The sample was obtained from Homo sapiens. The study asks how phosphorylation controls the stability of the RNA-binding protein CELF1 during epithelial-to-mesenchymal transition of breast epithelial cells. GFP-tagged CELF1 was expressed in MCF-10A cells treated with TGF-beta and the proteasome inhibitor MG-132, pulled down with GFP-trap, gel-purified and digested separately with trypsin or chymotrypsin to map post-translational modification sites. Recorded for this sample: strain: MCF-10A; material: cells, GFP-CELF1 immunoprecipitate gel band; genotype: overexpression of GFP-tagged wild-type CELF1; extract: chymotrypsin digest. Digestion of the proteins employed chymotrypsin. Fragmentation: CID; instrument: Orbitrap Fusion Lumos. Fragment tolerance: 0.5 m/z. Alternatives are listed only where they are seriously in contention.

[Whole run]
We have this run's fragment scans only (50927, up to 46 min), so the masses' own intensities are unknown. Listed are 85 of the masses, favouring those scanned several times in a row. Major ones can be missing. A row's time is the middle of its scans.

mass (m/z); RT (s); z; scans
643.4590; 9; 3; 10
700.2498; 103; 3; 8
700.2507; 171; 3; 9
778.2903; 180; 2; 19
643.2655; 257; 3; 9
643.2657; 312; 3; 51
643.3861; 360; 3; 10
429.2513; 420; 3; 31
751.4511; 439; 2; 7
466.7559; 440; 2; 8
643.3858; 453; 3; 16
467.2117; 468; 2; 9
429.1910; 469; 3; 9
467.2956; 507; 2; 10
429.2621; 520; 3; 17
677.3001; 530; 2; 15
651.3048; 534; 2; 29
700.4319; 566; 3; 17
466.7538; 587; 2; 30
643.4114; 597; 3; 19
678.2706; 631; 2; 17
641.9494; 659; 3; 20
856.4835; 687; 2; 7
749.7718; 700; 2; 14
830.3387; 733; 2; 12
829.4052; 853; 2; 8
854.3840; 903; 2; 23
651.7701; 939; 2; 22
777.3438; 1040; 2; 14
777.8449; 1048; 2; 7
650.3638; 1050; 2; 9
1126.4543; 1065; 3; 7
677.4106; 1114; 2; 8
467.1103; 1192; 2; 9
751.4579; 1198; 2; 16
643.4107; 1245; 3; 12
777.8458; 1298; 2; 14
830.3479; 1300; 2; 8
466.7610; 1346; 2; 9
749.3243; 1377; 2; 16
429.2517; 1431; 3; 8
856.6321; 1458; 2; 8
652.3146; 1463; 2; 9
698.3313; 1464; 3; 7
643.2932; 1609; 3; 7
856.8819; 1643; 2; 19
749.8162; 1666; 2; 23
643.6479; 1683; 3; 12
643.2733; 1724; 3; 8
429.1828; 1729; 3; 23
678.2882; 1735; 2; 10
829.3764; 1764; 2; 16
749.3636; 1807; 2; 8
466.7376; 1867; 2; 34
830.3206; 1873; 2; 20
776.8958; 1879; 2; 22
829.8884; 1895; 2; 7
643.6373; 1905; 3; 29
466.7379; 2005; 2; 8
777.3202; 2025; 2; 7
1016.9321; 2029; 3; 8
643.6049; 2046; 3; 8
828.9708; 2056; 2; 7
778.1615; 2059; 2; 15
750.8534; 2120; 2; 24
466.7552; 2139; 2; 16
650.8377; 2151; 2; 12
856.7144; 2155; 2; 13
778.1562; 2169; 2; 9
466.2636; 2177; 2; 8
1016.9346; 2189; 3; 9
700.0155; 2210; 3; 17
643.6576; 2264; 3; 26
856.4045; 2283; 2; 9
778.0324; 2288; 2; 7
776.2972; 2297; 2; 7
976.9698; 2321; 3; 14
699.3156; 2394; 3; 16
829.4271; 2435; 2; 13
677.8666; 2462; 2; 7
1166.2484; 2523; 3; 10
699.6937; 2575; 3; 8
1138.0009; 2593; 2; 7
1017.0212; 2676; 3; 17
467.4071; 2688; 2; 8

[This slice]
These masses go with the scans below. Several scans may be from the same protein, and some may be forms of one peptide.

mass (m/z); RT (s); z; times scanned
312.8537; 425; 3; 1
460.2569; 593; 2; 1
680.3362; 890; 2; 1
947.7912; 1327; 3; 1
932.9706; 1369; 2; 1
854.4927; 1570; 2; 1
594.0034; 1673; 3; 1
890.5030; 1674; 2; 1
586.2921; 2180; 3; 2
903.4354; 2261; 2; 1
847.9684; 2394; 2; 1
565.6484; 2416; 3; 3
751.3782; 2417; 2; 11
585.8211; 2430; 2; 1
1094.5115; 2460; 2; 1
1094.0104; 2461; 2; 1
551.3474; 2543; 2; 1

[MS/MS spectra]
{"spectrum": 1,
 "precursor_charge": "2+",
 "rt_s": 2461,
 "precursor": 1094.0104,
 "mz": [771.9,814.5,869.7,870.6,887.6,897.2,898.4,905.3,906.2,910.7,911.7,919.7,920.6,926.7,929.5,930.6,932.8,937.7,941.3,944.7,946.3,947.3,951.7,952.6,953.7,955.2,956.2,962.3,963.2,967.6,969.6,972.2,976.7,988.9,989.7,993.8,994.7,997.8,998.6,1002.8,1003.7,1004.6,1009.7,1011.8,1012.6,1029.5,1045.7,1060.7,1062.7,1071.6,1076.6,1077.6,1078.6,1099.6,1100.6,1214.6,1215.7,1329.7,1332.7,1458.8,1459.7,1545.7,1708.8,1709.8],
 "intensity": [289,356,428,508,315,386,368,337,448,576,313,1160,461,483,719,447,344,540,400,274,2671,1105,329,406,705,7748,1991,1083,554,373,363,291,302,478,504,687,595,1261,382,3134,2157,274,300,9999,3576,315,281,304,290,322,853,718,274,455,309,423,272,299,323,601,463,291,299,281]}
Fragment matches: 814.5 (b7+), 929.5 (b8+), 1099.6 (b10+), 1214.6 (b11+), 1329.7 (b12+), 1458.8 (b13+), 1545.7 (b14+), 1708.8 (b15+), 919.7 (b16++), 955.2 (b17++), 1011.8 (b18++), 969.6 (b9-NH3+), 930.6 (b8+ iso1), 1100.6 (b10+ iso1), 1215.7 (b11+ iso1), 1459.7 (b13+ iso1), 1709.8 (b15+ iso1)
Sequence: AVNYPLRDGIDDESYEAIF [99%]

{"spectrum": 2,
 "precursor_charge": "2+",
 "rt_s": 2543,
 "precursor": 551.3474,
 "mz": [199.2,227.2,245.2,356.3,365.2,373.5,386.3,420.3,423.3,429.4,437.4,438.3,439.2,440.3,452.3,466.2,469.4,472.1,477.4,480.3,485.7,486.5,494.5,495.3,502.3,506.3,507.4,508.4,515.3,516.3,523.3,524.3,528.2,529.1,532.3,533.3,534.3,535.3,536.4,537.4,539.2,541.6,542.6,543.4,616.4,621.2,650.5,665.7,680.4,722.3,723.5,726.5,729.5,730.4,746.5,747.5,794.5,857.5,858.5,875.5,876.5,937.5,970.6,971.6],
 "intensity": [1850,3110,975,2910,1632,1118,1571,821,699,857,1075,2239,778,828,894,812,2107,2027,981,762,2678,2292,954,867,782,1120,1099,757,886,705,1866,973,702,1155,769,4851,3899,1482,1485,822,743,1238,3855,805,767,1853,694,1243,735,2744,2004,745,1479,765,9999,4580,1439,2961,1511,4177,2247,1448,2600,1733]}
Fragment matches: 245.2 (y2+), 536.4 (y4+), 746.5 (y6+), 875.5 (y7+), 438.3 (y7++), 227.2 (b2+), 356.3 (b3+), 729.5 (b6+), 857.5 (b7+), 970.6 (b8+), 199.2 (a2+), 429.4 (b7++ or y7-H2O++), 542.6 (precursor-H2O++), 730.4 (b6+ iso1), 747.5 (y6+ iso1), 876.5 (y7+ iso1)
Sequence: ILEPLYKIL [99%]

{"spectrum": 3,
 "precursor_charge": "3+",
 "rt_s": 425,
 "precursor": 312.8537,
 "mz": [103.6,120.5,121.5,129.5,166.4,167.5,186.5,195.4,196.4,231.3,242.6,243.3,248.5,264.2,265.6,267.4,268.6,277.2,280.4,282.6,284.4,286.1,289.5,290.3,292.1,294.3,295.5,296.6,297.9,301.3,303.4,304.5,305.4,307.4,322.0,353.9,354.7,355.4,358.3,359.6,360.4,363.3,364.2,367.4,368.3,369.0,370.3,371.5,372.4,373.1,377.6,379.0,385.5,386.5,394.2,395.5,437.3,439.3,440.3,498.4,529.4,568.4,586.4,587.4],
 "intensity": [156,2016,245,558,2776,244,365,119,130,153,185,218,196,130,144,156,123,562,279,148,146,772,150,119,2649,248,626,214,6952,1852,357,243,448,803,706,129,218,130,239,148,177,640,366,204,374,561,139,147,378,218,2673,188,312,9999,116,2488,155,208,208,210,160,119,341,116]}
Fragment matches: 166.4 (y1+), 295.5 (y2+), 186.5 (b2+), 322.0 (b6++), 386.5 (b7++), 377.6 (b7-H2O++), 120.5 (Imm-F)
Sequence: GKKSKLEF [90%]

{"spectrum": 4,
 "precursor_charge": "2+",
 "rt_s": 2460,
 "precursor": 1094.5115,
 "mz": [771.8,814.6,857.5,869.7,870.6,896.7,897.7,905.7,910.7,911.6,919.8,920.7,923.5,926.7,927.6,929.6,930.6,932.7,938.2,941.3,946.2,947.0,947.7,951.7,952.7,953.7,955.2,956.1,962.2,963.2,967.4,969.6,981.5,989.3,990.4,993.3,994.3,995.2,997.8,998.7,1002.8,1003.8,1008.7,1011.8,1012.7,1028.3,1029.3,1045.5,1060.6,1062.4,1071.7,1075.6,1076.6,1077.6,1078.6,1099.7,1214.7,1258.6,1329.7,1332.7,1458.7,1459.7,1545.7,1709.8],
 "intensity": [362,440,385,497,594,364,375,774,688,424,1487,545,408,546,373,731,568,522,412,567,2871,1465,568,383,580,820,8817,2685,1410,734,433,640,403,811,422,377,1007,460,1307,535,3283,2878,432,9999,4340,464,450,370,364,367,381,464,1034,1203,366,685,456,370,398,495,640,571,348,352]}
Fragment matches: 1258.6 (y11+), 814.6 (b7+), 929.6 (b8+), 1099.7 (b10+), 1214.7 (b11+), 1329.7 (b12+), 1458.7 (b13+), 1545.7 (b14+), 919.8 (b16++), 955.2 (b17++), 1011.8 (b18++), 969.6 (b9-NH3+), 946.2 (b17-H2O++), 1459.7 (b13+ iso1)
Sequence: AVNYPLRDGIDDESYEAIF picked at isotope +1 [99%]

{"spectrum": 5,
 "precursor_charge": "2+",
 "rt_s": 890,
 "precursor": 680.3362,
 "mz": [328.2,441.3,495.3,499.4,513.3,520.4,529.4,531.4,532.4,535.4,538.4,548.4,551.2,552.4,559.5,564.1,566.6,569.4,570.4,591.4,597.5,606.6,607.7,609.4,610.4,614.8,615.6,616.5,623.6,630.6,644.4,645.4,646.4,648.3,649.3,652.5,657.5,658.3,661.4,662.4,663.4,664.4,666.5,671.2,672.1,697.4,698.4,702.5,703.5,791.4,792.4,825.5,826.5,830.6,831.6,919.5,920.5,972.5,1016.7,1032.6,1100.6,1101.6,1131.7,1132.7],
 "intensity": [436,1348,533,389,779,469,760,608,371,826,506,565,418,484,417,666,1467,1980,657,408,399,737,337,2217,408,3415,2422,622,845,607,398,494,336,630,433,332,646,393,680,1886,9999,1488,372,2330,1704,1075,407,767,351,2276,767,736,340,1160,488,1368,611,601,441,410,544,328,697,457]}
Fragment matches: 535.4 (y4+), 663.4 (y5+), 791.4 (y6+), 919.5 (y7+), 1032.6 (y8+), 328.2 (b3+), 441.3 (b4+), 569.4 (b5+), 697.4 (b6+), 825.5 (b7+), 972.5 (b8+), 1100.6 (b9+), 645.4 (y5-H2O+), 552.4 (b5-NH3+), 671.2 (precursor-H2O++), 570.4 (b5+ iso1), 664.4 (y5+ iso1), 698.4 (b6+ iso1), 792.4 (y6+ iso1), 826.5 (b7+ iso1), 920.5 (y7+ iso1), 1101.6 (b9+ iso1)
Sequence: AQQLQQQM[Oxidation]QQI [90%]

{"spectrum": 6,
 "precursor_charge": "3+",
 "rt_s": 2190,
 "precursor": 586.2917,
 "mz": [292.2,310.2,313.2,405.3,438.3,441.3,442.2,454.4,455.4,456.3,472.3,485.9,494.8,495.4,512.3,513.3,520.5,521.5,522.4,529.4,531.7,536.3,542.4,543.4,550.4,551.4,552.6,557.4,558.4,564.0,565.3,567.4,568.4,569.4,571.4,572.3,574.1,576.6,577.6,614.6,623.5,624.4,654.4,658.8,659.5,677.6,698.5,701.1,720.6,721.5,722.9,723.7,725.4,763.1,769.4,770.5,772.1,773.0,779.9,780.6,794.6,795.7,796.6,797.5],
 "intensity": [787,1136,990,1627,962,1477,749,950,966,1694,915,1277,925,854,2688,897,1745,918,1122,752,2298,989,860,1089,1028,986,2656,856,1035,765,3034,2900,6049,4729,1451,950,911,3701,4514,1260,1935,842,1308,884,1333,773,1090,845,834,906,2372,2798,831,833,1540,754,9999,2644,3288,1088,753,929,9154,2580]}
Fragment matches: 313.2 (y2+), 441.3 (y3+), 512.3 (y4+), 292.2 (y5++), 654.4 (y6+), 769.4 (y7+), 772.1 (y15++), 438.3 (b9++), 494.8 (b10++), 552.6 (b11++), 623.5 (b13++), 722.9 (b15++), 796.6 (b16++), 565.3 (y5-H2O+), 513.3 (y4+ iso1), 770.5 (y7+ iso1)
Sequence: TIGDRFGGALDAAAKM[Oxidation]F [99%]

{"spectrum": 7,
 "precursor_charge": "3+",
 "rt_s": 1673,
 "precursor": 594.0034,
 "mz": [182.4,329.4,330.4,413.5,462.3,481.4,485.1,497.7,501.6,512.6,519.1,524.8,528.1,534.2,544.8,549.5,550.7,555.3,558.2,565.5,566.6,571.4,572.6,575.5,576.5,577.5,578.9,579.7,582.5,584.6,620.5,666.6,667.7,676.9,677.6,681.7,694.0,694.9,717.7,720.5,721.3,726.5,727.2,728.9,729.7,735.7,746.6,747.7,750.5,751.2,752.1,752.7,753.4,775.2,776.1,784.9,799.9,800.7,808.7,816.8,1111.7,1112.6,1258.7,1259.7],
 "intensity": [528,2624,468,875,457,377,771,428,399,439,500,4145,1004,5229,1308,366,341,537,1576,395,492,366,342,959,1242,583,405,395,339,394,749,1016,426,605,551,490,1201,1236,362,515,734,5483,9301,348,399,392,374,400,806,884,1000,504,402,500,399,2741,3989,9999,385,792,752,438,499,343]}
Fragment matches: 182.4 (y1+), 329.4 (y2+), 575.5 (y4+), 558.2 (y9++), 720.5 (y12++), 784.9 (y13++), 666.6 (b6+), 497.7 (b9++), 726.5 (b13++), 799.9 (b14++), 667.7 (b6+ iso1)
Sequence: VIKPIDKKAPDFVFY [99%]

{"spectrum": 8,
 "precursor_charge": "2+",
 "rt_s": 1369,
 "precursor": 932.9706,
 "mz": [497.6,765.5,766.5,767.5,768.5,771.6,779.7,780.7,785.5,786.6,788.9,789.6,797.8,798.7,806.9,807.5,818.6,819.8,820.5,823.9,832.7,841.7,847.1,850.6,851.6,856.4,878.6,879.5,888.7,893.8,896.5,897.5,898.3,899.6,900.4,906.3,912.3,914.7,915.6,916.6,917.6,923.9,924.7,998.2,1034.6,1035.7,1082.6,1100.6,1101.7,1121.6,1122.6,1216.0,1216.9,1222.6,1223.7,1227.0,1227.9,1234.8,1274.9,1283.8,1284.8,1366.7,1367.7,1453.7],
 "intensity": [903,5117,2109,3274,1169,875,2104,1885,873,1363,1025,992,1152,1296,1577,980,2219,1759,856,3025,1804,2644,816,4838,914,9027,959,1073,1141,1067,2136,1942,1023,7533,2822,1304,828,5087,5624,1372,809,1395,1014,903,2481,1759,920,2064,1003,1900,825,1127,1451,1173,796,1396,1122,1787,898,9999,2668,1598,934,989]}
Fragment matches: 765.5 (y7+), 1034.6 (y10+), 1121.6 (y11+), 1222.6 (y12+), 1366.7 (y14+), 1453.7 (y15+), 1100.6 (b12+), 850.6 (b18++), 1082.6 (b12-H2O+), 915.6 (b10-NH3+ or y9-H2O+), 923.9 (precursor-H2O++), 766.5 (y7+ iso1), 1035.7 (y10+ iso1), 1101.7 (b12+ iso1), 1122.6 (y11+ iso1), 1223.7 (y12+ iso1), 1367.7 (y14+ iso1)
Sequence: LLNASGSTSTPAPSRTASF [99%]

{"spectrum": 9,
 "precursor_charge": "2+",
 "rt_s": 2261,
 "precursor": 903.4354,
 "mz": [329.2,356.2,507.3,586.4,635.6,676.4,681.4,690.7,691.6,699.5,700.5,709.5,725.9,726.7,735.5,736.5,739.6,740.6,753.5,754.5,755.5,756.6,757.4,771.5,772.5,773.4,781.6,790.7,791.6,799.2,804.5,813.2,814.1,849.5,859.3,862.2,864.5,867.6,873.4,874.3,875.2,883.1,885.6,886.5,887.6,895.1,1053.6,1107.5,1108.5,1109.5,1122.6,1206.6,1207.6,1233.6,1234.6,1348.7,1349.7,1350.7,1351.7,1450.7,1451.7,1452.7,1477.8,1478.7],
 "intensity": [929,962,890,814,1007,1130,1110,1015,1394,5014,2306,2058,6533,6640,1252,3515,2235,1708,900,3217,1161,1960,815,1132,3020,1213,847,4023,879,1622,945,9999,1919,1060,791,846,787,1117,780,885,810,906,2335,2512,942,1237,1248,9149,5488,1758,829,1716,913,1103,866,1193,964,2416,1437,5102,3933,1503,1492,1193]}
Fragment matches: 329.2 (y2+), 873.4 (y7+), 1107.5 (y9+), 1206.6 (y10+), 1450.7 (y12+), 725.9 (y12++), 790.7 (y13++), 356.2 (b3+), 699.5 (b6+), 1348.7 (b12+), 1477.8 (b13+), 739.6 (b13++), 813.2 (b14++), 681.4 (b6-H2O+), 700.5 (b6+ iso1), 1108.5 (y9+ iso1), 1207.6 (y10+ iso1), 1349.7 (b12+ iso1), 1451.7 (y12+ iso1), 1478.7 (b13+ iso1)
Sequence: LIEPFVPHSQAEEFY [99%]

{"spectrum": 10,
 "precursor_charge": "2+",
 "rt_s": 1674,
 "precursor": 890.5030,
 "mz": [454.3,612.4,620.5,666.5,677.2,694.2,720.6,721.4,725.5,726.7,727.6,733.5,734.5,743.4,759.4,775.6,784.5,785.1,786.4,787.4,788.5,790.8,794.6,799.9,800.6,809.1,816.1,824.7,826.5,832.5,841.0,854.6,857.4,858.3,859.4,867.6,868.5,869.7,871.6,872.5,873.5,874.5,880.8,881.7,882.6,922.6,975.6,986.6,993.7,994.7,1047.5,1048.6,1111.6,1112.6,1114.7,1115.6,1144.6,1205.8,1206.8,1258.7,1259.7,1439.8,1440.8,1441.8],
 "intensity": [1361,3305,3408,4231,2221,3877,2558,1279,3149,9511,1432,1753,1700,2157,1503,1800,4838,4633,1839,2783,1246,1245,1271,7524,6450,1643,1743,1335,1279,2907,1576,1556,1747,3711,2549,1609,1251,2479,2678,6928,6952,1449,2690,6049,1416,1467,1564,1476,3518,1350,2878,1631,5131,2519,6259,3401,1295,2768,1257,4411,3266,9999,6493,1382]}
Same neutral mass as scan 7, at another charge and at about the same time. Shared peaks include scan 7's b6+, b13++, y12++ and y13++.
Fragment matches: 787.4 (y6+), 858.3 (y7+), 986.6 (y8+), 1114.7 (y9+), 1439.8 (y12+), 720.6 (y12++), 784.5 (y13++), 841.0 (y14++), 666.5 (b6+), 794.6 (b7+), 922.6 (b8+), 993.7 (b9+), 1205.8 (b11+), 726.7 (b13++), 975.6 (b9-H2O+), 881.7 (precursor-H2O++), 788.5 (y6+ iso1), 859.4 (y7+ iso1), 994.7 (b9+ iso1), 1115.6 (y9+ iso1), 1206.8 (b11+ iso1), 1440.8 (y12+ iso1)
Sequence: VIKPIDKKAPDFVFY [99%]

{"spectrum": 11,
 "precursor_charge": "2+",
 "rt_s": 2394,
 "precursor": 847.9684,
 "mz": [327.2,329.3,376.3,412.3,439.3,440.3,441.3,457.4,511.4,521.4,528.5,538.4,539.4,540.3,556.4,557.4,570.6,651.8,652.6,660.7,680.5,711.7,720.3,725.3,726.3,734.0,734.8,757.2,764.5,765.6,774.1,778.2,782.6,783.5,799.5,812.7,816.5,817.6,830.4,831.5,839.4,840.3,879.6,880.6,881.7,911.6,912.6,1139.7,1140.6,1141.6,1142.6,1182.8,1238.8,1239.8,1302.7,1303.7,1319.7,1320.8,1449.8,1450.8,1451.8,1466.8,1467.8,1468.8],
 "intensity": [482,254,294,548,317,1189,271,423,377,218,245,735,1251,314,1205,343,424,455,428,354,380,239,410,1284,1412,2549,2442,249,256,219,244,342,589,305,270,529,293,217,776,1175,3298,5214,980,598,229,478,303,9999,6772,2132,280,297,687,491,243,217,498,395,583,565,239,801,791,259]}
Fragment matches: 376.3 (y3+), 782.6 (y6+), 879.6 (y7+), 1139.7 (y9+), 570.6 (y9++), 1238.8 (y10+), 457.4 (b4+), 556.4 (b5+), 816.5 (b7+), 1182.8 (b10+), 1319.7 (b11+), 1466.8 (b12+), 764.5 (y6-H2O+), 327.2 (b3-NH3+), 439.3 (b4-H2O+), 440.3 (b4-NH3+), 538.4 (b5-H2O+), 539.4 (b5-NH3+), 799.5 (b7-NH3+), 1302.7 (b11-NH3+), 1449.8 (b12-NH3+), 528.5 (a5+), 839.4 (precursor-H2O++), 441.3 (b4-NH3+ iso1), 540.3 (b5-NH3+ iso1), 557.4 (b5+ iso1), 783.5 (y6+ iso1), 880.6 (y7+ iso1), 1140.6 (y9+ iso1), 1239.8 (y10+ iso1), 1303.7 (b11-NH3+ iso1), 1320.8 (b11+ iso1), 1450.8 (b12-NH3+ iso1), 1467.8 (b12+ iso1)
Sequence: QTNLVPYPRIHFPL [99%]

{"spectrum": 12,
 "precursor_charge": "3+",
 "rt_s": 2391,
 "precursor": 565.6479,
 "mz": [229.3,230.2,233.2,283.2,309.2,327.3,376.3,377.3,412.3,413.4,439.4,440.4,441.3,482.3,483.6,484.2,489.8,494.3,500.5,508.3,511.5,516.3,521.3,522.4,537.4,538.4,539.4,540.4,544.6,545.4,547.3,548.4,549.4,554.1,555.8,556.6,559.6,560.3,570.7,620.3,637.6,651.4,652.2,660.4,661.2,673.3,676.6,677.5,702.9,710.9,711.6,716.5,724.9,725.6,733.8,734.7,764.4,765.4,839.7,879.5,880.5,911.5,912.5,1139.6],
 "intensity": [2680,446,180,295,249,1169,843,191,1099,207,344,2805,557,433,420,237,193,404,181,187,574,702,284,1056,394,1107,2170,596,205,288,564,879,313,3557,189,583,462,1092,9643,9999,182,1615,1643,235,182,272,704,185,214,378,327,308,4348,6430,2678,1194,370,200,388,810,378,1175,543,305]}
The same neutral mass as scan 11, in a different charge state and at about the same time. Recurring here: that scan's y3+, y7+, y9+ and y9++.
Fragment matches: 229.3 (y2+), 376.3 (y3+), 879.5 (y7+), 1139.6 (y9+), 570.7 (y9++), 620.3 (y10++), 676.6 (y11++), 733.8 (y12++), 660.4 (b11++), 439.4 (b4-H2O+), 538.4 (b5-H2O+), 539.4 (b5-NH3+), 651.4 (b11-H2O++), 327.3 (b3-NH3+ or b6++), 440.4 (y7++ or b4-NH3+), 377.3 (y3+ iso1), 540.4 (b5-NH3+ iso1), 880.5 (y7+ iso1)
Sequence: QTNLVPYPRIHFPL [99%]

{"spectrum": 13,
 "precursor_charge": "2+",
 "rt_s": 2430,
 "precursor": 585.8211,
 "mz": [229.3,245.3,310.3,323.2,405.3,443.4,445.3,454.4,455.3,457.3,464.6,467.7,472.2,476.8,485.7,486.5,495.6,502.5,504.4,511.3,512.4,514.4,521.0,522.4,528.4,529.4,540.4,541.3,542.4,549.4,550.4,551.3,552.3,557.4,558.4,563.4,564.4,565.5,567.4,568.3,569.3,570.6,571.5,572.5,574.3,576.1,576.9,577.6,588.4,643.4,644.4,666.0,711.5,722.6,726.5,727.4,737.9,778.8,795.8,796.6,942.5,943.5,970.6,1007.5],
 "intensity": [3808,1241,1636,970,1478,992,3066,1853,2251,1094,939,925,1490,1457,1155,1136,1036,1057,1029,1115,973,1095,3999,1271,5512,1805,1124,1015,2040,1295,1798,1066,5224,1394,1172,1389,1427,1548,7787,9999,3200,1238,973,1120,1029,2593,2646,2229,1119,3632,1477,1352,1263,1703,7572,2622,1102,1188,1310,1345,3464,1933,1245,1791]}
Fragment matches: 229.3 (y2+), 528.4 (y5+), 726.5 (y7+), 970.6 (y9+), 445.3 (b4+), 542.4 (b5+), 643.4 (b6+), 942.5 (b9+), 576.9 (precursor-H2O++), 529.4 (y5+ iso1), 644.4 (b6+ iso1), 727.4 (y7+ iso1), 943.5 (b9+ iso1)
Sequence: SIPFPTPTTPL [99%]

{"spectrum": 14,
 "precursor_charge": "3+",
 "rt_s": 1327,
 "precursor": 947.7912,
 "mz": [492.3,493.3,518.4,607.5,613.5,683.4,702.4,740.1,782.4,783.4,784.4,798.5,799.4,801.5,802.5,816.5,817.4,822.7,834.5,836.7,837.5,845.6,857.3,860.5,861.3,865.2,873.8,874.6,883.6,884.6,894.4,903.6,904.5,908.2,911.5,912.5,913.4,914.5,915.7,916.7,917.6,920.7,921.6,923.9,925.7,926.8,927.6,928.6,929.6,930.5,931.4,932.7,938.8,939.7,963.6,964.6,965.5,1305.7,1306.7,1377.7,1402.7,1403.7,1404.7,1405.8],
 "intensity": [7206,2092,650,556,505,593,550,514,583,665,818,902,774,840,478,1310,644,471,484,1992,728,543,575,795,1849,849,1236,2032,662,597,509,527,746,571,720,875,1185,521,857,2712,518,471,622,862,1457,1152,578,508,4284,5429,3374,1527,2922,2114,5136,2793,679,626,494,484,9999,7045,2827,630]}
Fragment matches: -
Sequence: no peptide assigned

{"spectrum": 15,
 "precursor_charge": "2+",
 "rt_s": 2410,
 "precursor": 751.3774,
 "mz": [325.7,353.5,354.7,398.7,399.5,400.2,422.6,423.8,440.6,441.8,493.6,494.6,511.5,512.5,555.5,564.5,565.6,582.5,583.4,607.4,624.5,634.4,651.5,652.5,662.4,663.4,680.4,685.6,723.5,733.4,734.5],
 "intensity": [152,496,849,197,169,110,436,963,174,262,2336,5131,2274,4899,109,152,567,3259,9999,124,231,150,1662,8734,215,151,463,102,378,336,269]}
Fragment matches: -
Sequence: not identified

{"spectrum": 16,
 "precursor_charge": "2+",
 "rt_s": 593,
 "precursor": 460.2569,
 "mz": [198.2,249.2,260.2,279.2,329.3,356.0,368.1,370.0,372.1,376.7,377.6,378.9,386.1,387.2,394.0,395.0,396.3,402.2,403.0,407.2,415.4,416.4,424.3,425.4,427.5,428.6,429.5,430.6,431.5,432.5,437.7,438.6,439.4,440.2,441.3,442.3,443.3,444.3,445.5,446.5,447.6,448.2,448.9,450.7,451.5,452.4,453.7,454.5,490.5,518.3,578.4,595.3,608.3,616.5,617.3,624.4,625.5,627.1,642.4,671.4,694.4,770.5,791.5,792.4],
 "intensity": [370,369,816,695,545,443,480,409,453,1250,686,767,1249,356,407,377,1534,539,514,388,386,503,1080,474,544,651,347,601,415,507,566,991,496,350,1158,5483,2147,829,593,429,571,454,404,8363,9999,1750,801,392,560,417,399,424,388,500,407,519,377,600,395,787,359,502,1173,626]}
Fragment matches: 249.2 (y2+), 595.3 (y5+), 694.4 (y6+), 791.5 (y7+), 396.3 (y7++), 671.4 (b6+), 770.5 (b7+), 386.1 (b7++), 198.2 (a2+), 451.5 (precursor-H2O++), 792.4 (y7+ iso1)
Sequence: KPVMSKVM [99%]

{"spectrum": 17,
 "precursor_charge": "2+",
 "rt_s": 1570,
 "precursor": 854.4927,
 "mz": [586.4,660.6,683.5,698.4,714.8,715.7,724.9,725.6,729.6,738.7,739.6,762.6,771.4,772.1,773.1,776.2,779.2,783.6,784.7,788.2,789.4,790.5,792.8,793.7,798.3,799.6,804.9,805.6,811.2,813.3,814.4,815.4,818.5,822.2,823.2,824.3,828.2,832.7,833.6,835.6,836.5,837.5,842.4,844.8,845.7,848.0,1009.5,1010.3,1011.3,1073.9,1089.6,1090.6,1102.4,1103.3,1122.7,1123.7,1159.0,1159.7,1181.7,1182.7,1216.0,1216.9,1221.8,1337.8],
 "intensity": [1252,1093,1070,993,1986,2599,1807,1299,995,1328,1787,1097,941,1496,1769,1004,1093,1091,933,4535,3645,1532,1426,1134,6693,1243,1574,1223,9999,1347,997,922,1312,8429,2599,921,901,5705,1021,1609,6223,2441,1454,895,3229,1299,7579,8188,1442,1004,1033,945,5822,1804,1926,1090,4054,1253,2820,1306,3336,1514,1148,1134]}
Fragment matches: 586.4 (y5+), 715.7 (y6+), 1181.7 (y10+), 1337.8 (y12+), 1122.7 (b10+), 1221.8 (b11+), 698.4 (y6-NH3+), 845.7 (precursor-H2O++), 1123.7 (b10+ iso1), 1182.7 (y10+ iso1)
Sequence: TIRGVPQQIEVARQL [99%]

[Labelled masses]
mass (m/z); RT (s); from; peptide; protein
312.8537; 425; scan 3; GKKSKLEF; TUBA1A (or a close relative)
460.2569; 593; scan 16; KPVMSKVM; HDAC1
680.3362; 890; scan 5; AQQLQQQM[Oxidation]QQI; -
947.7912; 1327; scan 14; not assigned; -
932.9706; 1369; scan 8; LLNASGSTSTPAPSRTASF; ACLY
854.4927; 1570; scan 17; TIRGVPQQIEVARQL; FUBP3
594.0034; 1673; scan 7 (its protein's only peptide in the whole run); VIKPIDKKAPDFVFY; MSN (or a close relative) (rests on one peptide)
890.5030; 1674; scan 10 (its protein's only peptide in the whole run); VIKPIDKKAPDFVFY; MSN (or a close relative) (rests on one peptide)
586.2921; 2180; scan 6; TIGDRFGGALDAAAKM[Oxidation]F; ACLY
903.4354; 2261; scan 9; LIEPFVPHSQAEEFY; ACLY
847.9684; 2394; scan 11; QTNLVPYPRIHFPL; TUBA1A (or a close relative)
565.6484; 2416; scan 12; QTNLVPYPRIHFPL; TUBA1A (or a close relative)
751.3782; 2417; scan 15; not assigned; -
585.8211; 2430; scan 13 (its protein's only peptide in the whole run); SIPFPTPTTPL; UBAP2L (rests on one peptide)
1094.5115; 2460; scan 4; AVNYPLRDGIDDESYEAIF picked at isotope +1; HDAC1
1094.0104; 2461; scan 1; AVNYPLRDGIDDESYEAIF; HDAC1
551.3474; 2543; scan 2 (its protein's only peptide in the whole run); ILEPLYKIL; EFTUD2 (rests on one peptide)

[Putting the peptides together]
- Scans 1, 4 and 16: 2 peptides of Histone deacetylase 1 (HDAC1, Q13547). These scans cover residues 223-249 of its 482 residues.
- Scans 3, 11 and 12: 2 peptides of Tubulin alpha-1A chain (TUBA1A, Q71U36). These scans cover residues 162-169 and 256-269 of its 451 residues. Each could also come from a close relative.
- Scans 6, 8 and 9: 3 peptides of ATP-citrate synthase (ACLY, P53396). These scans cover residues 106-120, 438-456 and 930-946 of its 1101 residues.